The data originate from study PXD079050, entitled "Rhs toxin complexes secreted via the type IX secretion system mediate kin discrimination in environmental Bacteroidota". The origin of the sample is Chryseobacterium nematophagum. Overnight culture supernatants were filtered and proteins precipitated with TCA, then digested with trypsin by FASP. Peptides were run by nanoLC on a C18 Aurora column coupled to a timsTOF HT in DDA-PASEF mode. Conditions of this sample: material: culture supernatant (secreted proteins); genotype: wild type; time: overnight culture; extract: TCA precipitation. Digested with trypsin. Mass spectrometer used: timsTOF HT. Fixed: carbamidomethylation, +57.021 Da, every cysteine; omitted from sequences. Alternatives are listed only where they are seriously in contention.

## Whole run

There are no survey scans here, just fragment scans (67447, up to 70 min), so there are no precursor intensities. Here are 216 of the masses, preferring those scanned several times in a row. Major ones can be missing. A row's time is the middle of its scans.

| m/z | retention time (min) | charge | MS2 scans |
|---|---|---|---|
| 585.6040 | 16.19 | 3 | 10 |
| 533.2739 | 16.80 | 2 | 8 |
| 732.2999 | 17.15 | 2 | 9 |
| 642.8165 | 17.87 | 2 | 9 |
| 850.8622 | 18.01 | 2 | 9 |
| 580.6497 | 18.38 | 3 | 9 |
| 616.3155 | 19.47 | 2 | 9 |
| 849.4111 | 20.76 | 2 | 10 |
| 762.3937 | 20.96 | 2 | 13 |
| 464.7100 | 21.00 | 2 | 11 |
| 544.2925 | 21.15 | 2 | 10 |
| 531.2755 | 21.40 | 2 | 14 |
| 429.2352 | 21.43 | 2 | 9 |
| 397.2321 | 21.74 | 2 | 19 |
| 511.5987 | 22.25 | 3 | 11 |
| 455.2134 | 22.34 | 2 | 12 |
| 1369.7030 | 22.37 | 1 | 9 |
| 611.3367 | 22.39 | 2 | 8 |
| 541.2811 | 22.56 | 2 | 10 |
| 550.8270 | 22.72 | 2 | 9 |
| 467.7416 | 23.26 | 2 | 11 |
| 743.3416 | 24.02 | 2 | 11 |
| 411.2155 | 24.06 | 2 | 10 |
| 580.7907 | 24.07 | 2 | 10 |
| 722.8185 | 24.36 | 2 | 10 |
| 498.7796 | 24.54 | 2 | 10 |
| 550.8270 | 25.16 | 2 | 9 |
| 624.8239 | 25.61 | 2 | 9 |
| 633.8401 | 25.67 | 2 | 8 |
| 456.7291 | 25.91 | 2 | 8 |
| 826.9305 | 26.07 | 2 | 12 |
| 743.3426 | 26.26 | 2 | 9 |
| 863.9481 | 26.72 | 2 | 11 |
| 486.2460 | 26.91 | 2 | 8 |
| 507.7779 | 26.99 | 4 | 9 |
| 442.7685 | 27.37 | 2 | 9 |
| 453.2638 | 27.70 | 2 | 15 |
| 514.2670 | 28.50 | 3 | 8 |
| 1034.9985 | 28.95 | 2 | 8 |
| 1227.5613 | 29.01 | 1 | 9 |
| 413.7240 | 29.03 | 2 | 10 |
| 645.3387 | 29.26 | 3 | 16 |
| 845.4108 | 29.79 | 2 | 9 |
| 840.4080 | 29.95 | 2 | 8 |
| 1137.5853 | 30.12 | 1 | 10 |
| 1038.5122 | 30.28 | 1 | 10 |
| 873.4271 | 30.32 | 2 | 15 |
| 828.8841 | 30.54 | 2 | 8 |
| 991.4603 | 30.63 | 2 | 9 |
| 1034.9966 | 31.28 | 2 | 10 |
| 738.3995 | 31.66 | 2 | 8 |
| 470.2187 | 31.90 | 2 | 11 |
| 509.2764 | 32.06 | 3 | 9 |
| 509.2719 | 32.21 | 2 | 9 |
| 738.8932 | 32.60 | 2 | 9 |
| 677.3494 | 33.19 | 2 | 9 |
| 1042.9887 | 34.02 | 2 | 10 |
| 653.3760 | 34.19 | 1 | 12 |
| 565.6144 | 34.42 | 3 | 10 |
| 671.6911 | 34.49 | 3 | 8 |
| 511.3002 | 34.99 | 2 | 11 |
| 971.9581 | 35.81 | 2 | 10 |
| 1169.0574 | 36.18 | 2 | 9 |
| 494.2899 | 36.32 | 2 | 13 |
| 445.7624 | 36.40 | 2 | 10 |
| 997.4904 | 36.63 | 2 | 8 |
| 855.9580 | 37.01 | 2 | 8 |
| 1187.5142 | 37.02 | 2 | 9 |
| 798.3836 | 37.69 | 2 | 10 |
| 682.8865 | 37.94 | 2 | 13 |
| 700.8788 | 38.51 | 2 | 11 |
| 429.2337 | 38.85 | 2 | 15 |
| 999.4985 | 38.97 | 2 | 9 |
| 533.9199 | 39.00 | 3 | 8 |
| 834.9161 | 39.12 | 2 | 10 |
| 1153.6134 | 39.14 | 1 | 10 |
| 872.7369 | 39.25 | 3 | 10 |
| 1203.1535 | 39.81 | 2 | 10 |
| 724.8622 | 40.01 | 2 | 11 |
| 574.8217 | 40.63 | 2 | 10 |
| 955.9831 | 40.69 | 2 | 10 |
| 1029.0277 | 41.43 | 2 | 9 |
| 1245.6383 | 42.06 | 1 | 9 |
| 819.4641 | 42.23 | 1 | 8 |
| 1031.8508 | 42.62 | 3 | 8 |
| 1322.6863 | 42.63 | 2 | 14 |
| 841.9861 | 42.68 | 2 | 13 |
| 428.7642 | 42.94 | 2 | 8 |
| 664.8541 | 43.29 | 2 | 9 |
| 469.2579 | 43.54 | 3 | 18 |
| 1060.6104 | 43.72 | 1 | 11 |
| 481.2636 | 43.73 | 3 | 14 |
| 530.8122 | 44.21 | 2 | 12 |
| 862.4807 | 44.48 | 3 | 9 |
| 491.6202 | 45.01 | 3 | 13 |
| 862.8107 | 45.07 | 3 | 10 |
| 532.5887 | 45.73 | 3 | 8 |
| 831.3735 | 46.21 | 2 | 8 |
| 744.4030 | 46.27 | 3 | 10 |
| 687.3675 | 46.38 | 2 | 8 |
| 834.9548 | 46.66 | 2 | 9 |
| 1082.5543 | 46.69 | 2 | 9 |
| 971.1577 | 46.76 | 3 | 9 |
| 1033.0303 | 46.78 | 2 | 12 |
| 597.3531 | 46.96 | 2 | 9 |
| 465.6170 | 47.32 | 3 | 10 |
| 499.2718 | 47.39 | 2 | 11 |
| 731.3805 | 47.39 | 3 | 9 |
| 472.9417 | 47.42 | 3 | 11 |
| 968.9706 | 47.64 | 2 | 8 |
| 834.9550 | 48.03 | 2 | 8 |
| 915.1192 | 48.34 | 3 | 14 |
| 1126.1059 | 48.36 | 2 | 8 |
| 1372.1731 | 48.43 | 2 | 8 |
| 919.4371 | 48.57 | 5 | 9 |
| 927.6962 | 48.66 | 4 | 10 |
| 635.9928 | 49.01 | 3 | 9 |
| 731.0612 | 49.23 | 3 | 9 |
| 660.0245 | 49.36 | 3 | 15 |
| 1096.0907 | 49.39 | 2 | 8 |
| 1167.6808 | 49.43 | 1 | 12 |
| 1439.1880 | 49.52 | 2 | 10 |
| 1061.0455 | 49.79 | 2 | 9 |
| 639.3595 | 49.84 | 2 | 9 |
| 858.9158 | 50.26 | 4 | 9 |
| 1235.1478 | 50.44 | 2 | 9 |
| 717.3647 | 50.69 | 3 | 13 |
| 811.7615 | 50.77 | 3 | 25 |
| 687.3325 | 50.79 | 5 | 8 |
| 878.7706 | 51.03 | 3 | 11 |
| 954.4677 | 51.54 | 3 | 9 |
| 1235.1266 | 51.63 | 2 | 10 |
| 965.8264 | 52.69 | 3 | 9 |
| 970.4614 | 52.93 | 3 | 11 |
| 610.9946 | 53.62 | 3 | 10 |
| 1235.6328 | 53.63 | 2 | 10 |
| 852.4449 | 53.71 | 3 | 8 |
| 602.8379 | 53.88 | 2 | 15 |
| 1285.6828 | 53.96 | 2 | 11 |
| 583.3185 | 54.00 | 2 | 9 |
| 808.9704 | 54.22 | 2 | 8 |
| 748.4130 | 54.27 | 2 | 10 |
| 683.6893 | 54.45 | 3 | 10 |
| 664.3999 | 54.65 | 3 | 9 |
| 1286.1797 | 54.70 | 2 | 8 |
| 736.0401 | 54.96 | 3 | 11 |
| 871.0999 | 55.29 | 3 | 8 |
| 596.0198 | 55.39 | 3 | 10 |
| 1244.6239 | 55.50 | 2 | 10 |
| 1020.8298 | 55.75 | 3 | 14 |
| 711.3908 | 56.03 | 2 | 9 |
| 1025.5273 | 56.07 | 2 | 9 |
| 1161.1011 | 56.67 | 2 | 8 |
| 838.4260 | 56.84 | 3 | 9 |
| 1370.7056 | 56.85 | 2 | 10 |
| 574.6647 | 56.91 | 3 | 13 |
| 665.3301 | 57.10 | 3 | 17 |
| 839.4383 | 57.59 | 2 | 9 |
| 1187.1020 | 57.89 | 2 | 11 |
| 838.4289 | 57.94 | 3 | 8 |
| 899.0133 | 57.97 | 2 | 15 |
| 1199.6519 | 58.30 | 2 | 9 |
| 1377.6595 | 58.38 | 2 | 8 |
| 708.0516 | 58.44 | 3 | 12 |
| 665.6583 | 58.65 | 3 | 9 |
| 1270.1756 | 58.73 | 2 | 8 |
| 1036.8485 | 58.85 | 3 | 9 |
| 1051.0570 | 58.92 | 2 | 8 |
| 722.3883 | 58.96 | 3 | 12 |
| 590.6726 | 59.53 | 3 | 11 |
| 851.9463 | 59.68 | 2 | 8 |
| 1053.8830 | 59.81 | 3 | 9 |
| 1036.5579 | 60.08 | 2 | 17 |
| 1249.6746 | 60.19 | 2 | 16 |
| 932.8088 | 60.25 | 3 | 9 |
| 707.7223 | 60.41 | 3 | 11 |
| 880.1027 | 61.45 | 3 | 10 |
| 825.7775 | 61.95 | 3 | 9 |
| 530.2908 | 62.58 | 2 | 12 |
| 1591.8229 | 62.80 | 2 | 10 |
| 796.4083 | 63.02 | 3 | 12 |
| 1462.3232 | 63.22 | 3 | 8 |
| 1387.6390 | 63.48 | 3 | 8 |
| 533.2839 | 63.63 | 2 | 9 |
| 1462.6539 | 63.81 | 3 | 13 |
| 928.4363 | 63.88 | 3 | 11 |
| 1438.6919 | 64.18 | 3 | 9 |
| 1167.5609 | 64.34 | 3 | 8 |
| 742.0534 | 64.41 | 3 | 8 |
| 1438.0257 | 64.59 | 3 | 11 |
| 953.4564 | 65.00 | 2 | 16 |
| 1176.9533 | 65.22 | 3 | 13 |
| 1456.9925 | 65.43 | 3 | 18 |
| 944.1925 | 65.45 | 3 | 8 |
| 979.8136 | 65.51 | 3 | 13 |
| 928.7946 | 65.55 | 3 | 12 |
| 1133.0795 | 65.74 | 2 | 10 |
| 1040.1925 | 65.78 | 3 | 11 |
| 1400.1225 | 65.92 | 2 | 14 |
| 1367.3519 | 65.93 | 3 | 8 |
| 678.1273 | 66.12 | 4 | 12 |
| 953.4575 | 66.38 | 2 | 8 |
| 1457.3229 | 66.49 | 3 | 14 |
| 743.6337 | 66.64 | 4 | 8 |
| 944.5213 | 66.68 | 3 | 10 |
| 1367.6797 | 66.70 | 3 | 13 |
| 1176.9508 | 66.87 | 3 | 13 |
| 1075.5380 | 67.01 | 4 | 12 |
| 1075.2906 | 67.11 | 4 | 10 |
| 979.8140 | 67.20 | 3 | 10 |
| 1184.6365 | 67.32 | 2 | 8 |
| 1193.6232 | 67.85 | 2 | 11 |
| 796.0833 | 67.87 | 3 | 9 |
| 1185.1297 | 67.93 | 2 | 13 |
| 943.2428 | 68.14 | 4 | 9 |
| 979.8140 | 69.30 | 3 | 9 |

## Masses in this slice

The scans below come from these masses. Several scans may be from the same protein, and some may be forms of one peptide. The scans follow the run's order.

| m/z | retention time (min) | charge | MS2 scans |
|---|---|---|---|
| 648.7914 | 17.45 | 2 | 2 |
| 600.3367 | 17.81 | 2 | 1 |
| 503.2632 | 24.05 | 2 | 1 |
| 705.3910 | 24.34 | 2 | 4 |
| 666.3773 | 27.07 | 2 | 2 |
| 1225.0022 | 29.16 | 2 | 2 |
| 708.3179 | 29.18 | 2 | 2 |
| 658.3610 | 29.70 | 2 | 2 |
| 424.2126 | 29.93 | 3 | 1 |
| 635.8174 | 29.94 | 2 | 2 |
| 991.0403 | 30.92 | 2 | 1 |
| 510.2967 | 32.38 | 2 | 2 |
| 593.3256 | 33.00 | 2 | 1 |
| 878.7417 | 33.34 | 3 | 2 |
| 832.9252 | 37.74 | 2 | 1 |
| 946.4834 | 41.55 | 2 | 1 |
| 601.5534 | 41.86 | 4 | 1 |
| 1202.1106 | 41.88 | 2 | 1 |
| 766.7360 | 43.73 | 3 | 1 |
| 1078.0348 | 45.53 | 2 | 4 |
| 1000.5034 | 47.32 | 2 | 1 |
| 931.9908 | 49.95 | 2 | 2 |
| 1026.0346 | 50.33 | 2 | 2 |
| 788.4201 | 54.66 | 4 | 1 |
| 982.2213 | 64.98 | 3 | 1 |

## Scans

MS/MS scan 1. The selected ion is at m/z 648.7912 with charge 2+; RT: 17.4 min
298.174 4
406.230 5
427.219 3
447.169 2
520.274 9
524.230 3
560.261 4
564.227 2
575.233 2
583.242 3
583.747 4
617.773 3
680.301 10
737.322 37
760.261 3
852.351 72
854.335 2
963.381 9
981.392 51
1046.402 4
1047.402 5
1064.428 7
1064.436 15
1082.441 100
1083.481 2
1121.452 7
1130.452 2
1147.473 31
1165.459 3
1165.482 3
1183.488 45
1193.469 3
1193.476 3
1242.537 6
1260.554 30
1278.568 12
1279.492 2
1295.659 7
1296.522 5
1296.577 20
Top candidate: ITTEDGCNTSAK, probability 0.99
From: Gliding motility-associated C-terminal domain-containing protein (D1632_17905, A0A3M7L881)
Peak annotations:
- y4+, 406.230
- y5+, 520.274
- y6+, 680.301
- y7+, 737.322
- y8+, 852.351
- y9+, 981.392
- y10+, 1082.441
- y11+, 1183.488
- b5+, 560.261
- y9-H2O+, 963.381
- y10-H2O+, 1064.428
- y11-H2O+, 1165.482
- y11-H2O++, 583.242
- b3-H2O+, 298.174
- b4-H2O+, 427.219
- precursor+, 1296.577
- internal TTED, 447.169
- y11-H2O++ isotope, 583.747

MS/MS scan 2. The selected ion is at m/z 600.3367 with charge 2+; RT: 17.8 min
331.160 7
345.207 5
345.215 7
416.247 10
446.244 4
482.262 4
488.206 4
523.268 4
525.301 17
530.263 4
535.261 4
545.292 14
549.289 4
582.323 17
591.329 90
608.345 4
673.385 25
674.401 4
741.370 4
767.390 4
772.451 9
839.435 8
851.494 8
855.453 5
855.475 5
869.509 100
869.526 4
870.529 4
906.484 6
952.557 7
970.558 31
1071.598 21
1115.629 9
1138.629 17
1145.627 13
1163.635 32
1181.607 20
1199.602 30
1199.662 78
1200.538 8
Top candidate: QTTPVKEAPTK, probability 0.99
From: Protein-export membrane protein SecG (secG, A0A3M7TI41)
Peak annotations:
- y3+, 345.215
- y4+, 416.247
- y5+, 545.292
- y6+, 673.385
- y7+, 772.451
- y8+, 869.509
- y9+, 970.558
- y10+, 1071.598
- b3+, 331.160
- b8+, 855.453
- y8-H2O+, 851.494
- y9-H2O+, 952.557
- b7-NH3+, 767.390
- precursor-H2O++, 591.329
- precursor+, 1199.662
- internal PVKEA, 525.301

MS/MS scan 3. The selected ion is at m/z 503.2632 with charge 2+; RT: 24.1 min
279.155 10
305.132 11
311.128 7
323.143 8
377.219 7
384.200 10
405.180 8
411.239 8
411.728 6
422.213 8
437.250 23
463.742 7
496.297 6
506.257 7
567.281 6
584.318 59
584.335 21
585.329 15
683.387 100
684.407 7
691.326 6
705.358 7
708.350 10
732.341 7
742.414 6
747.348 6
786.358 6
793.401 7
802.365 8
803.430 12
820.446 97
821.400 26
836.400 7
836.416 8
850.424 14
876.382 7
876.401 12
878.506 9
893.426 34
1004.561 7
Top candidate: GQHVFYVR, probability 0.90
From: Gliding motility-associated C-terminal domain-containing protein (D1632_17905, A0A3M7L881)
Peak annotations:
- y3+, 437.250
- y4+, 584.318
- y5+, 683.387
- y6+, 820.446
- b3+, 323.143
- b4+, 422.213
- b6+, 732.341
- b3-H2O+, 305.132
- internal HVF, 384.200

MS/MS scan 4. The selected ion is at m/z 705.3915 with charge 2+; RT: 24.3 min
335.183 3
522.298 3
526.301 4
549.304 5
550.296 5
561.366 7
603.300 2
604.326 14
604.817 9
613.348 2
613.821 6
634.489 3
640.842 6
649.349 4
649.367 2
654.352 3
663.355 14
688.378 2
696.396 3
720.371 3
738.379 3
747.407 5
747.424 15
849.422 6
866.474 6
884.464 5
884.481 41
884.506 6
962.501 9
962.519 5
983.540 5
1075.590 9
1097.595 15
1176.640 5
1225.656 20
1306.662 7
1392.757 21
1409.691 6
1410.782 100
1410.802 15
Top candidate: LAQNVHGEIITSK, probability 0.99
From: Gliding motility-associated C-terminal domain-containing protein (D1632_17905, A0A3M7L881)
Peak annotations:
- y5+, 561.366
- y7+, 747.424
- y8+, 884.481
- y9+, 983.540
- y10+, 1097.595
- y10++, 549.304
- y11+, 1225.656
- b5+, 526.301
- b6+, 663.355
- b7+, 720.371
- b8+, 849.422
- b9+, 962.501
- b10+, 1075.590
- b11+, 1176.640
- y8-H2O+, 866.474
- y11-H2O++, 604.326
- y11-NH3++, 604.817
- precursor-H2O++, 696.396

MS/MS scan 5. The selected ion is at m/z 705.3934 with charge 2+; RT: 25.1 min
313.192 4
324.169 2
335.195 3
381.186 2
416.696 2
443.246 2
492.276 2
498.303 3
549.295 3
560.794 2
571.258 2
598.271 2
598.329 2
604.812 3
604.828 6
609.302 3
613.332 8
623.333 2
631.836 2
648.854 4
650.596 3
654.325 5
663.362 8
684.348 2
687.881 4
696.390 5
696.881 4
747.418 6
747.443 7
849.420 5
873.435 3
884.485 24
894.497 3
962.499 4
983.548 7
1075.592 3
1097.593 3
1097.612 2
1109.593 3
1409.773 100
The same precursor as scan 4. The peaks in common include that scan's b8+, b9+, b10+, y7+, y8+, y9+, y10+ and y10++.
Top candidate: LAQNVHGEIITSK, probability 0.99
From: Gliding motility-associated C-terminal domain-containing protein (D1632_17905, A0A3M7L881)
Peak annotations:
- y3+, 335.195
- y7+, 747.418
- y8+, 884.485
- y9+, 983.548
- y9++, 492.276
- y10+, 1097.593
- y10++, 549.295
- y11++, 613.332
- y12++, 648.854
- b3+, 313.192
- b6+, 663.362
- b8+, 849.420
- b9+, 962.499
- b10+, 1075.592
- y11-NH3++, 604.812
- b8-NH3++, 416.696
- b12-H2O++, 623.333
- precursor-H2O++, 696.390
- precursor-NH3++, 696.881
- precursor+, 1409.773

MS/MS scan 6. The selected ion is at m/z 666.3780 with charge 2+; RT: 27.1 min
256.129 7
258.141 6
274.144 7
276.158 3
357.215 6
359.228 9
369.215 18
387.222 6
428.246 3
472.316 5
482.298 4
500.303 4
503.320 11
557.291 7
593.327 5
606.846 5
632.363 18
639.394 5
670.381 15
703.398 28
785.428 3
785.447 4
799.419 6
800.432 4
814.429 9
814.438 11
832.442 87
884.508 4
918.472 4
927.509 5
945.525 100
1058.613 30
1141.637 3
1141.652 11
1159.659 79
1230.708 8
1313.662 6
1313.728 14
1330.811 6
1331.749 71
Top candidate: TATIIEAEKVEK, probability 0.99
From: Methionine--tRNA ligase (metG, A0A3M7LAG3)
Peak annotations:
- y2+, 276.158
- y4+, 503.320
- y5+, 632.363
- y6+, 703.398
- y7+, 832.442
- y8+, 945.525
- y9+, 1058.613
- y10+, 1159.659
- y11+, 1230.708
- b3+, 274.144
- b4+, 387.222
- b5+, 500.303
- b11++, 593.327
- y2-H2O+, 258.141
- y3-H2O+, 357.215
- y7-H2O+, 814.429
- y8-H2O+, 927.509
- y10-H2O+, 1141.652
- y11-H2O++, 606.846
- b3-H2O+, 256.129
- b4-H2O+, 369.215
- b5-H2O+, 482.298
- a4+, 359.228
- a5+, 472.316
- precursor+, 1331.749

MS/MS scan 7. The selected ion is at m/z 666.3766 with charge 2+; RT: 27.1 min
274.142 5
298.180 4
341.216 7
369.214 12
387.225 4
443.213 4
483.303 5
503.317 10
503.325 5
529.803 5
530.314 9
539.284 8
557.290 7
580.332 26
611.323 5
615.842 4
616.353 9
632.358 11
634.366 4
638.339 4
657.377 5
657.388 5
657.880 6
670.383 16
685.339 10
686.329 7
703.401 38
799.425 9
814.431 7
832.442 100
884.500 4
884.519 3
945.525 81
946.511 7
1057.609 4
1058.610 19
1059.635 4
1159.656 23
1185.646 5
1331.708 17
The same precursor as scan 6 and at about the same time. Recurring here: that scan's b4+, y4+, y5+, y6+, y7+, y8+, y9+ and y10+.
Top candidate: TATIIEAEKVEK, probability 0.99
From: Methionine--tRNA ligase (metG, A0A3M7LAG3)
Peak annotations:
- y4+, 503.317
- y5+, 632.358
- y6+, 703.401
- y7+, 832.442
- y8+, 945.525
- y9+, 1058.610
- y9++, 529.803
- y10+, 1159.656
- y10++, 580.332
- y11++, 615.842
- b3+, 274.142
- b4+, 387.225
- b11+, 1185.646
- y7-H2O+, 814.431
- b4-H2O+, 369.214
- precursor-H2O++, 657.377
- internal IEAE, 443.213
- precursor-H2O++ isotope, 657.880

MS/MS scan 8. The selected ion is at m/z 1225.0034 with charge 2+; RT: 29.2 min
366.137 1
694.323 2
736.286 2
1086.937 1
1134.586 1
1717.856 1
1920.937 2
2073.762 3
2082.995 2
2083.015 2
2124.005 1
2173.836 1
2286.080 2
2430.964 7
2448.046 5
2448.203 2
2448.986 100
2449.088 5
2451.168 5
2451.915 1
Top candidate: YIVGTCPNCGNENAYGDQCEK, probability 0.90
From: Methionine--tRNA ligase (metG, A0A3M7LAG3)
Peak annotations:
- y6+, 736.286
- y18+, 2073.762
- y19++, 1086.937
- b6+, 694.323
- b19+, 2173.836
- precursor+, 2448.986

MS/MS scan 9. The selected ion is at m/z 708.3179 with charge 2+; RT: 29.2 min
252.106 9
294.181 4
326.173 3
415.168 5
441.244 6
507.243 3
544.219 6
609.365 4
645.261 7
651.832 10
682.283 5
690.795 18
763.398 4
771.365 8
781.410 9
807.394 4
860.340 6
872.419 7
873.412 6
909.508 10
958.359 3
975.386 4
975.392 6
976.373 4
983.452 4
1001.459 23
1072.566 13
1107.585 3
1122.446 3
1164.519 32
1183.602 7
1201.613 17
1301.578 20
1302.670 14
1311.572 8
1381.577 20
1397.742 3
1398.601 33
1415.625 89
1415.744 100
Top candidate: NHYETSQDFFK, probability 0.99
From: Methionine--tRNA ligase (metG, A0A3M7LAG3)
Peak annotations:
- y2+, 294.181
- y3+, 441.244
- y6+, 771.365
- y7+, 872.419
- y8+, 1001.459
- y9+, 1164.519
- y10+, 1301.578
- b2+, 252.106
- b3+, 415.168
- b4+, 544.219
- b5+, 645.261
- b7+, 860.340
- b8+, 975.386
- b9+, 1122.446
- y8-H2O+, 983.452
- b8-NH3+, 958.359
- precursor+, 1415.625
Probably mixed in: ITEYKGDLSVYK, 2+, precursor 708.38. Ions: b4+ 507.243, y7+ 781.410, y8+ 909.508, y9+ 1072.566, y10+ 1201.613

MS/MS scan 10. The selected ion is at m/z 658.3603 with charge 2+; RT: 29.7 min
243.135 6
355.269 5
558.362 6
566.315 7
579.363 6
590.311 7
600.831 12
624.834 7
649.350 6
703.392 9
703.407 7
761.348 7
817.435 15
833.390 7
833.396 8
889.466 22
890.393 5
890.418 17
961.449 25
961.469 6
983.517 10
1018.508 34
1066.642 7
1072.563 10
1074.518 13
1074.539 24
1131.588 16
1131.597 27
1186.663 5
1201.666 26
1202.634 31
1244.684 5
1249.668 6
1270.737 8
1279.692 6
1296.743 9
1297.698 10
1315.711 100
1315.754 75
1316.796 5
Top candidate: IKLAGACLDAQR, probability 0.90
From: Acyl-CoA dehydrogenase (D1631_10500, A0A3M7TGD4)
Peak annotations:
- y7+, 833.396
- y8+, 890.418
- y9+, 961.449
- y10+, 1074.539
- y11+, 1202.634
- b3+, 355.269
- precursor+, 1315.711

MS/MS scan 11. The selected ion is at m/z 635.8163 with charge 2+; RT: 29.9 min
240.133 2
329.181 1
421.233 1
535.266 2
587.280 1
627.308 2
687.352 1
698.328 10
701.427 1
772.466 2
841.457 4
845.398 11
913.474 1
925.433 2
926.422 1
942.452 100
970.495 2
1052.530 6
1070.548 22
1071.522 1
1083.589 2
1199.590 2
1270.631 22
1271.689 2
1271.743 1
Top candidate: AEKPFYCSLR, probability 0.99
From: Gliding motility-associated C-terminal domain-containing protein (D1632_17905, A0A3M7L881)
Peak annotations:
- y4+, 535.266
- y5+, 698.328
- y6+, 845.398
- y7+, 942.452
- y8+, 1070.548
- y9+, 1199.590
- b3+, 329.181
- y7-NH3+, 925.433
- y8-H2O+, 1052.530
- precursor-NH3++, 627.308
- precursor+, 1270.631

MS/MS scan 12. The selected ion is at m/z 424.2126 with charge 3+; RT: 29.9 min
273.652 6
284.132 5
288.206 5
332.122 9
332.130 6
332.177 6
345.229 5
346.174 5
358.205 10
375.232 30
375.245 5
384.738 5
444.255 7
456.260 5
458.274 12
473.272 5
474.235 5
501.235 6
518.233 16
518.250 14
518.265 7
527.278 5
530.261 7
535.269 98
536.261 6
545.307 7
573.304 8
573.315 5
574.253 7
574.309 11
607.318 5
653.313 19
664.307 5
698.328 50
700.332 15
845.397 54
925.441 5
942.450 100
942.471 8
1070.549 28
Same neutral mass as scan 11, in a different charge state and at about the same time. The peaks in common include scan 11's y4+, y5+, y6+, y7+ and y8+.
Top candidate: AEKPFYCSLR, probability 0.99
From: Gliding motility-associated C-terminal domain-containing protein (D1632_17905, A0A3M7L881)
Peak annotations:
- y2+, 288.206
- y3+, 375.232
- y4+, 535.269
- y5+, 698.328
- y6+, 845.397
- y7+, 942.450
- y8+, 1070.549
- b5+, 573.304
- y3-NH3+, 358.205
- y4-NH3+, 518.233
- a5+, 545.307

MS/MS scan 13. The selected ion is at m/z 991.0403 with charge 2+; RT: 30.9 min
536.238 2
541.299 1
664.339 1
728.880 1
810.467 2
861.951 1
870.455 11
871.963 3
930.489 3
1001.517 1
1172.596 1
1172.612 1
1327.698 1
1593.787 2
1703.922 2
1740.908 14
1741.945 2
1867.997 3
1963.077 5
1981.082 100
Top candidate: IKPSVEGVGIHSIKEEMK, probability 0.99
From: histidine kinase (D1632_08235, A0A3M7LA22)
Peak annotations:
- y4+, 536.238
- y5+, 664.339
- y8+, 1001.517
- y12+, 1327.698
- y13++, 728.880
- y16++, 870.455
- y17+, 1867.997
- b8+, 810.467
- b16+, 1703.922
- y16-NH3++, 861.951
- precursor+, 1981.082

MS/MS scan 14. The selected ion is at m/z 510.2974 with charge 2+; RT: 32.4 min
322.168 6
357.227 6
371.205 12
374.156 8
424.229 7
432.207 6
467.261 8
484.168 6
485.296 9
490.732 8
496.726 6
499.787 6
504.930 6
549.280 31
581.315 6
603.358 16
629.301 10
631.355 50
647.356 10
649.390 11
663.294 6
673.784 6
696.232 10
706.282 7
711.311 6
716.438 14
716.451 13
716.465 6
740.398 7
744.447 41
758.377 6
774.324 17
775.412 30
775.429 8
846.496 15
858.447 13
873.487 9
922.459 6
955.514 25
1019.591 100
Top candidate: RVDIFIEK, probability 0.95
From: Imidazolonepropionase (D1632_17400, A0A3M7L651)
Peak annotations:
- y5+, 649.390
- b3+, 371.205
- b5+, 631.355
- b6+, 744.447
- b7+, 873.487
- b4-NH3+, 467.261
- a6+, 716.451
- precursor+, 1019.591

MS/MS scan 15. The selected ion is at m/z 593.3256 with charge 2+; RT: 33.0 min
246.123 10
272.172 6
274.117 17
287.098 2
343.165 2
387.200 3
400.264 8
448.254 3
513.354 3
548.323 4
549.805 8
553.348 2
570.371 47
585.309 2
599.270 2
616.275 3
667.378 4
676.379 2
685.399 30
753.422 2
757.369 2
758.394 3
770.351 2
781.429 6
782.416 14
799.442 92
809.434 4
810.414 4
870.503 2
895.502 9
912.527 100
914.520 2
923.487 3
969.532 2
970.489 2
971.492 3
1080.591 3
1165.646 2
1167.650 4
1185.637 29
Top candidate: SWLNDGLKPR, probability 0.99
From: Methionine--tRNA ligase (metG, A0A3M7LAG3)
Peak annotations:
- y2+, 272.172
- y3+, 400.264
- y4+, 513.354
- y5+, 570.371
- y6+, 685.399
- y7+, 799.442
- y8+, 912.527
- y9++, 549.805
- b2+, 274.117
- b3+, 387.200
- b5+, 616.275
- y5-NH3+, 553.348
- y7-H2O+, 781.429
- y7-NH3+, 782.416
- y8-NH3+, 895.502
- y8-NH3++, 448.254
- y9-H2O+, 1080.591
- a2+, 246.123
- precursor+, 1185.637
- internal NDG, 287.098

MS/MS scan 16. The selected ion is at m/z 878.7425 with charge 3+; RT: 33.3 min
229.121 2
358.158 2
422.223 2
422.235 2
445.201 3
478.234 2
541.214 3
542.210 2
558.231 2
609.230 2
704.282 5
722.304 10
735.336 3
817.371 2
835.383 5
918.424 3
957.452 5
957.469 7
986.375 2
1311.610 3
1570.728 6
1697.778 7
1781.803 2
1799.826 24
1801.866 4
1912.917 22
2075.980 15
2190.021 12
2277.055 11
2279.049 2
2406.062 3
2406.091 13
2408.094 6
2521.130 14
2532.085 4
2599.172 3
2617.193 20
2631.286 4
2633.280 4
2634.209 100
Top candidate: IDESNYITQTGTGSHSNMYISTSK, probability 0.90
From: Gliding motility-associated C-terminal domain-containing protein (D1632_17905, A0A3M7L881)
Peak annotations:
- y4+, 422.223
- y12+, 1311.610
- y14++, 735.336
- y15+, 1570.728
- y17+, 1799.826
- y18+, 1912.917
- y19+, 2075.980
- y20+, 2190.021
- y21+, 2277.055
- y22+, 2406.091
- y23+, 2521.130
- b2+, 229.121
- b3+, 358.158
- b4+, 445.201
- b6+, 722.304
- b7+, 835.383
- y17-H2O+, 1781.803
- b5-NH3+, 542.210
- b6-H2O+, 704.282
- b7-H2O+, 817.371
- b8-H2O+, 918.424
- precursor+, 2634.209
- internal SNYI, 478.234

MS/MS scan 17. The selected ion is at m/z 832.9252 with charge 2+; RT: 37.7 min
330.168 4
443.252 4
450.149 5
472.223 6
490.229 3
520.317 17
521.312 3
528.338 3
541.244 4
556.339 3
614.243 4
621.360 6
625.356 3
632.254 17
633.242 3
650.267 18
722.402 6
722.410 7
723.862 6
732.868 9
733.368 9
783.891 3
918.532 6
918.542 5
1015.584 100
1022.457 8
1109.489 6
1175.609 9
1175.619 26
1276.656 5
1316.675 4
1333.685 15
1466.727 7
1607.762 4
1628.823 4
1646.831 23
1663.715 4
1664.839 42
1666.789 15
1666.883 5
Top candidate: VTMGTCPPVTTPIYK, probability 0.99
From: Gliding motility-associated C-terminal domain-containing protein (D1632_17905, A0A3M7L881)
Peak annotations:
- y4+, 520.317
- y5+, 621.360
- y6+, 722.410
- y8+, 918.532
- y9+, 1015.584
- y10+, 1175.609
- y11+, 1276.656
- y12+, 1333.685
- y13++, 732.868
- b5+, 490.229
- b6+, 650.267
- y12-NH3+, 1316.675
- y13-H2O++, 723.862
- b5-H2O+, 472.223
- b6-H2O+, 632.254
- precursor+, 1664.839
- internal MGTC, 450.149
- y13++ isotope, 733.368

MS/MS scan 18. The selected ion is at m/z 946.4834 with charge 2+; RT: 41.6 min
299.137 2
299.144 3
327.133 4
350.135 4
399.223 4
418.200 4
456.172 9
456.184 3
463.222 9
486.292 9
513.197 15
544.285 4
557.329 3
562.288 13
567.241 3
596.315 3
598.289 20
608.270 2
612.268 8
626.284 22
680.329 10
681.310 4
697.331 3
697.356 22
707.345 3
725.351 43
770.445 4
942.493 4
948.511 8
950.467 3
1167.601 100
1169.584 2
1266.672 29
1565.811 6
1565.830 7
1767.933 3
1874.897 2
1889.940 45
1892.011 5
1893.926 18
Top candidate: YYEGIVPQGDVNAPELK, probability 0.99
From: Methionine--tRNA ligase (metG, A0A3M7LAG3)
Peak annotations:
- y4+, 486.292
- y5+, 557.329
- y7+, 770.445
- y9+, 942.493
- y11+, 1167.601
- y12+, 1266.672
- y15+, 1565.811
- b2+, 327.133
- b3+, 456.172
- b4+, 513.197
- b5+, 626.284
- b6+, 725.351
- b8+, 950.467
- b5-H2O+, 608.270
- b6-H2O+, 707.345
- a2+, 299.137
- a5+, 598.289
- a6+, 697.356
- internal YEG, 350.135
- internal EGIV, 399.223
- internal YEGI, 463.222

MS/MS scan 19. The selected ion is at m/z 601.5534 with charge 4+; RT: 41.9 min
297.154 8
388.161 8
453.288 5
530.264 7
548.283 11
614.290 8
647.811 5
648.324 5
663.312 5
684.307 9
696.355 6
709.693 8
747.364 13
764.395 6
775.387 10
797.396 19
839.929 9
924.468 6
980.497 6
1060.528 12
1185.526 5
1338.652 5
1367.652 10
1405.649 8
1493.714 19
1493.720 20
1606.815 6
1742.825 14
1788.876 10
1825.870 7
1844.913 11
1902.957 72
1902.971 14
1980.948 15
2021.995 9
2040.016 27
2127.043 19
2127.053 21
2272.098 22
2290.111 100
Top candidate: IYSHPQALAQSFHFLDTHYK, probability 0.99
From: Bifunctional chorismate mutase/prephenate dehydratase (D1632_09090, A0A3M7LE03)
Peak annotations:
- y4+, 548.283
- y5+, 663.312
- y8+, 1060.528
- y10++, 647.811
- y12+, 1493.720
- y12++, 747.364
- y13+, 1606.815
- y16+, 1902.957
- y17+, 2040.016
- y18+, 2127.043
- y18+++, 709.693
- y19+, 2290.111
- b7+, 797.396
- y11-NH3+, 1405.649
- y15-NH3+, 1788.876
- y17-H2O+, 2021.995
- y19-H2O+, 2272.098
- internal PQA, 297.154
- internal YSH, 388.161

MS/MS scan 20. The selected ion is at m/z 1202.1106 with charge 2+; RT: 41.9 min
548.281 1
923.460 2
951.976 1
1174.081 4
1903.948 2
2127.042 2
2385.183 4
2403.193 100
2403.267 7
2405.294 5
Top candidate: IYSHPQALAQSFHFLDTHYK, probability 0.60
From: Bifunctional chorismate mutase/prephenate dehydratase (D1632_09090, A0A3M7LE03), if the peptide is right
Peak annotations:
- y4+, 548.281
- y7+, 923.460
- y16++, 951.976
- y18+, 2127.042
- precursor+, 2403.193

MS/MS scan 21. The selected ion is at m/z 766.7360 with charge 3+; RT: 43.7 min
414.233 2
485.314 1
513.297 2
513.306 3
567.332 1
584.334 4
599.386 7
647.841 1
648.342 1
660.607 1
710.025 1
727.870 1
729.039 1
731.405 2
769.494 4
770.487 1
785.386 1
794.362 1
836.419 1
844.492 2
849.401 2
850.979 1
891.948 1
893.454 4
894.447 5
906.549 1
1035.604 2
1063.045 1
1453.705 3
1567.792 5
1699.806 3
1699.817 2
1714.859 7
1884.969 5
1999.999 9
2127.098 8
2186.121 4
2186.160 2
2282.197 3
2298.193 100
Top candidate: LGKDVAFICGSDEHGIPITIR, probability 0.99
From: Methionine--tRNA ligase (metG, A0A3M7LAG3)
Peak annotations:
- y5+, 599.386
- y7+, 769.494
- y8+, 906.549
- y9+, 1035.604
- y12++, 647.841
- y13++, 727.870
- y14+, 1567.792
- y15+, 1714.859
- y16++, 893.454
- y17+, 1884.969
- y18+, 1999.999
- y20+++, 729.039
- b4+, 414.233
- b5+, 513.306
- b6+, 584.334
- b7+, 731.405
- b8+, 844.492
- b16+, 1699.806
- y4-NH3+, 485.314
- precursor+, 2298.193
- y12++ isotope, 648.342

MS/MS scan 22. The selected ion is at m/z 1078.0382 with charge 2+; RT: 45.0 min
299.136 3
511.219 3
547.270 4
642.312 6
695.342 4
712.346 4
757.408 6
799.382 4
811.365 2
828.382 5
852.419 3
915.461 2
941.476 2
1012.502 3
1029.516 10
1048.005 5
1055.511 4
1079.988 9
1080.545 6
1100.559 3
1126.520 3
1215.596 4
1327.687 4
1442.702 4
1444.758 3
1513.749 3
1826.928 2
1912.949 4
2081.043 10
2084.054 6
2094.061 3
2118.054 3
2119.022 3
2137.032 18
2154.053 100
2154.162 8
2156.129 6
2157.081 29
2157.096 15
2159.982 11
Top candidate: YYTTLADLNAGTNPISDPTK, probability 0.90
From: Gliding motility-associated C-terminal domain-containing protein (D1632_17905, A0A3M7L881)
Peak annotations:
- y5+, 547.270
- y7+, 757.408
- y10+, 1029.516
- y11+, 1100.559
- y13+, 1327.687
- y14+, 1442.702
- y15+, 1513.749
- b5+, 642.312
- b7+, 828.382
- b8+, 941.476
- b9+, 1055.511
- b10+, 1126.520
- y10-NH3+, 1012.502
- b4-H2O+, 511.219
- b6-H2O+, 695.342
- a2+, 299.136

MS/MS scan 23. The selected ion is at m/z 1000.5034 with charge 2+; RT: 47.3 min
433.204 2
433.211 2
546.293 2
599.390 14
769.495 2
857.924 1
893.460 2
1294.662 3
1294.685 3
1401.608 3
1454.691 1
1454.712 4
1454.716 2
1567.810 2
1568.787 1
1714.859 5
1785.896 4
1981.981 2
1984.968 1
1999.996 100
Against scan 21, the neutral mass is about 298.19 Da lighter. Shared peaks include that scan's y5+, y7+, y14+, y15+ and y16++. Shifted by that mass: scan 21's b7+ to 433.211 (b4+ here), b8+ to 546.293 (b5+ here), b16+ to 1401.608 (b13+ here).
Top candidate: DVAFICGSDEHGIPITIR, probability 0.90
From: Methionine--tRNA ligase (metG, A0A3M7LAG3)
Peak annotations:
- y5+, 599.390
- y7+, 769.495
- y12+, 1294.685
- y13+, 1454.712
- y14+, 1567.810
- y15+, 1714.859
- y15++, 857.924
- y16+, 1785.896
- y16++, 893.460
- b4+, 433.211
- b5+, 546.293
- b13+, 1401.608
- precursor+, 1999.996

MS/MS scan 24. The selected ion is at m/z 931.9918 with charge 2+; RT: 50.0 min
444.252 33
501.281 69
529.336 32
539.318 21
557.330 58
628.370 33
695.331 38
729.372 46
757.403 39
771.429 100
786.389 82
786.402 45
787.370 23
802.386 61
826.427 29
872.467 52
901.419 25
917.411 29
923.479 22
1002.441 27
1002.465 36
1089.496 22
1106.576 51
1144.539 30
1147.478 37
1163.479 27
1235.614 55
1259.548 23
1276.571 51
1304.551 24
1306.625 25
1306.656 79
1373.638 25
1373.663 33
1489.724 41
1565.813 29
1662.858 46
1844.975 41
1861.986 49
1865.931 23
Top candidate: TVVSGIAESFTPEEVIGK, probability 0.90
From: Methionine--tRNA ligase (metG, A0A3M7LAG3)
Peak annotations:
- y7+, 771.429
- y8+, 872.467
- y10+, 1106.576
- y11+, 1235.614
- y12+, 1306.656
- y16+, 1662.858
- b5+, 444.252
- b6+, 557.330
- b7+, 628.370
- b8+, 757.403
- b6-H2O+, 539.318
- b9-H2O+, 826.427
- a6+, 529.336
- precursor-NH3++, 923.479
Probably mixed in: NM(ox)VTGAAQMDGAILVCAATDGPMPQTR, 3+, precursor 931.43. Ions: y4+ 501.281, y6+ 729.372, y7+ 786.389, y8+ 901.419, y9+ 1002.465, y11+ 1144.539, b12+ 1163.479, b13+ 1276.571

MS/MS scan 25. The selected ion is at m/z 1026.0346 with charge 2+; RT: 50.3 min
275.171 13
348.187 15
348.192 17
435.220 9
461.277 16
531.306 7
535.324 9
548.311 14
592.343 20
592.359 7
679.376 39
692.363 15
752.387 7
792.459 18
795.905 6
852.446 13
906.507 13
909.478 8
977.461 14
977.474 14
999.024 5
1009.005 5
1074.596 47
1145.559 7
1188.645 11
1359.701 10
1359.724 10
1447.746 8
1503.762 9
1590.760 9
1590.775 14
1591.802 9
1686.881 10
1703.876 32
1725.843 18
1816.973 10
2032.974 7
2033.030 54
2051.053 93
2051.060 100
Top candidate: SFILSGSGNNPANLSGFIGAK, probability 0.99
From: Gliding motility-associated C-terminal domain-containing protein (D1632_17905, A0A3M7L881)
Peak annotations:
- y3+, 275.171
- y5+, 535.324
- y6+, 592.343
- y7+, 679.376
- y8+, 792.459
- y9+, 906.507
- y11+, 1074.596
- y12+, 1188.645
- y14+, 1359.701
- y16+, 1503.762
- y16++, 752.387
- y17+, 1590.775
- y17++, 795.905
- y18+, 1703.876
- y18++, 852.446
- y19+, 1816.973
- b3+, 348.192
- b4+, 461.277
- b5+, 548.311
- b7+, 692.363
- b10+, 977.474
- b12+, 1145.559
- precursor+, 2051.060

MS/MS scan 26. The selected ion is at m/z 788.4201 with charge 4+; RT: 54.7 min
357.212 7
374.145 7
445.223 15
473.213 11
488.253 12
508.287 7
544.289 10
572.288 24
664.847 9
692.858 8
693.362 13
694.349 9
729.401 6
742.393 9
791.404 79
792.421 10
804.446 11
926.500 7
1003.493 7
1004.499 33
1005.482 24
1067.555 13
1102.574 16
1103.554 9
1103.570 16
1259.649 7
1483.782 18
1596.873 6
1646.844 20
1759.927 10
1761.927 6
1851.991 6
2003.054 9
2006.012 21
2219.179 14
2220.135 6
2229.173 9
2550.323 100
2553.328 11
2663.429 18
Top candidate: MITAALPYANGPVHIGHLAGVYIPADVYAR, probability 0.90
From: Methionine--tRNA ligase (metG, A0A3M7LAG3)
Peak annotations:
- y4+, 508.287
- y6+, 694.349
- y7+, 791.404
- y9+, 1067.555
- y17+, 1851.991
- y17++, 926.500
- y21+, 2219.179
- y24+, 2550.323
- y25+, 2663.429
- b5+, 488.253
- b11+, 1103.554
- y15-H2O++, 792.421
- b22-H2O+, 2229.173
- internal ITAA, 357.212

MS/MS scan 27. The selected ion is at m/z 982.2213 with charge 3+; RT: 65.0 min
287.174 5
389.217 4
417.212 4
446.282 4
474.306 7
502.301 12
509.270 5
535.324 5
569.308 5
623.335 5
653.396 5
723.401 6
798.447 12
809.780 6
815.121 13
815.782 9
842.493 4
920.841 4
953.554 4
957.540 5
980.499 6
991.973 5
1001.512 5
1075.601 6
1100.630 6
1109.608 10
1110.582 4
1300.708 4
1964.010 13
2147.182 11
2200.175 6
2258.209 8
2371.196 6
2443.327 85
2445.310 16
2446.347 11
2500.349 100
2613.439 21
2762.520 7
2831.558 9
Top candidate: IAFLGPQASFTQLAASQLFPKEELIPK, probability 0.90
From: Bifunctional chorismate mutase/prephenate dehydratase (D1632_09090, A0A3M7LE03)
Peak annotations:
- y8+, 953.554
- y9+, 1100.630
- y15++, 842.493
- y19+, 2147.182
- y20++, 1109.608
- y22+, 2443.327
- y23+, 2500.349
- y24+, 2613.439
- y25+++, 920.841
- y26+, 2831.558
- b5+, 502.301
- b8+, 798.447
- b21-NH3+, 2200.175
- a5+, 474.306
- internal QLF, 389.217

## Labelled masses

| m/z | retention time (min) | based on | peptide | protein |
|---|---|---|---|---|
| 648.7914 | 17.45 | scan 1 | ITTEDGCNTSAK | Gliding motility-associated C-terminal domain-containing protein (A0A3M7L881) |
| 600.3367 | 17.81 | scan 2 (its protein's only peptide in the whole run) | QTTPVKEAPTK | secG (rests on one peptide) |
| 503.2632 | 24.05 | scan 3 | GQHVFYVR | Gliding motility-associated C-terminal domain-containing protein (A0A3M7L881) |
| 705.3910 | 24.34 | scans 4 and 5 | LAQNVHGEIITSK | Gliding motility-associated C-terminal domain-containing protein (A0A3M7L881) |
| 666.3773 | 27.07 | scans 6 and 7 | TATIIEAEKVEK | metG |
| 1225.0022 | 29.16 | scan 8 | YIVGTCPNCGNENAYGDQCEK | metG |
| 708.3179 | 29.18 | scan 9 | NHYETSQDFFK | metG |
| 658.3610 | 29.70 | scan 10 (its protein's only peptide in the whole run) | IKLAGACLDAQR | Acyl-CoA dehydrogenase (A0A3M7TGD4) (rests on one peptide) |
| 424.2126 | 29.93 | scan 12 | AEKPFYCSLR | Gliding motility-associated C-terminal domain-containing protein (A0A3M7L881) |
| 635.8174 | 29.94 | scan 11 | AEKPFYCSLR | Gliding motility-associated C-terminal domain-containing protein (A0A3M7L881) |
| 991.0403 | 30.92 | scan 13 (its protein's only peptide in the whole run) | IKPSVEGVGIHSIKEEMK | histidine kinase (A0A3M7LA22) (rests on one peptide) |
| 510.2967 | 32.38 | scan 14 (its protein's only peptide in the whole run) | RVDIFIEK | Imidazolonepropionase (A0A3M7L651) (rests on one peptide) |
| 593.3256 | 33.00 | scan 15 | SWLNDGLKPR | metG |
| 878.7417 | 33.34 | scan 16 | IDESNYITQTGTGSHSNMYISTSK | Gliding motility-associated C-terminal domain-containing protein (A0A3M7L881) |
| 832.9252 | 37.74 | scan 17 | VTMGTCPPVTTPIYK | Gliding motility-associated C-terminal domain-containing protein (A0A3M7L881) |
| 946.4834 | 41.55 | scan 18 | YYEGIVPQGDVNAPELK | metG |
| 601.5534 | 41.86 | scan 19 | IYSHPQALAQSFHFLDTHYK | Bifunctional chorismate mutase/prephenate dehydratase (A0A3M7LE03) |
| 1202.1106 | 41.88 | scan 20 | IYSHPQALAQSFHFLDTHYK (uncertain) | Bifunctional chorismate mutase/prephenate dehydratase (A0A3M7LE03), if the peptide is right |
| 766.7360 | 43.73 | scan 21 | LGKDVAFICGSDEHGIPITIR | metG |
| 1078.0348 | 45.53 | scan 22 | YYTTLADLNAGTNPISDPTK | Gliding motility-associated C-terminal domain-containing protein (A0A3M7L881) |
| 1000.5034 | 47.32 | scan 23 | DVAFICGSDEHGIPITIR | metG |
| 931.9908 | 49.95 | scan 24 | TVVSGIAESFTPEEVIGK | metG |
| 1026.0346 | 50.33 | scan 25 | SFILSGSGNNPANLSGFIGAK | Gliding motility-associated C-terminal domain-containing protein (A0A3M7L881) |
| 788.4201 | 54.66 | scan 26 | MITAALPYANGPVHIGHLAGVYIPADVYAR | metG |
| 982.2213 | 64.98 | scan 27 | IAFLGPQASFTQLAASQLFPKEELIPK | Bifunctional chorismate mutase/prephenate dehydratase (A0A3M7LE03) |

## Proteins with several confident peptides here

- Scans 1, 3, 4, 5, 11, 12, 16, 17, 22 and 25: 8 peptides of Gliding motility-associated C-terminal domain-containing protein (D1632_17905, A0A3M7L881). These scans cover residues 103-125, 193-213, 304-327, 510-524, 656-675, 687-698 and 821-828 of its 936 residues.
- Scans 6, 7, 8, 9, 15, 18, 21, 23, 24 and 26: 9 peptides of Methionine--tRNA ligase (metG, A0A3M7LAG3). These scans cover residues 6-35, 40-60, 100-110, 139-159, 222-231, 405-421, 584-595 and 612-629 of its 678 residues.
- Scans 19 and 27: 2 peptides of Bifunctional chorismate mutase/prephenate dehydratase (D1632_09090, A0A3M7LE03). These scans cover residues 3-29 and 100-119 of its 282 residues. Scan 20 may belong here too.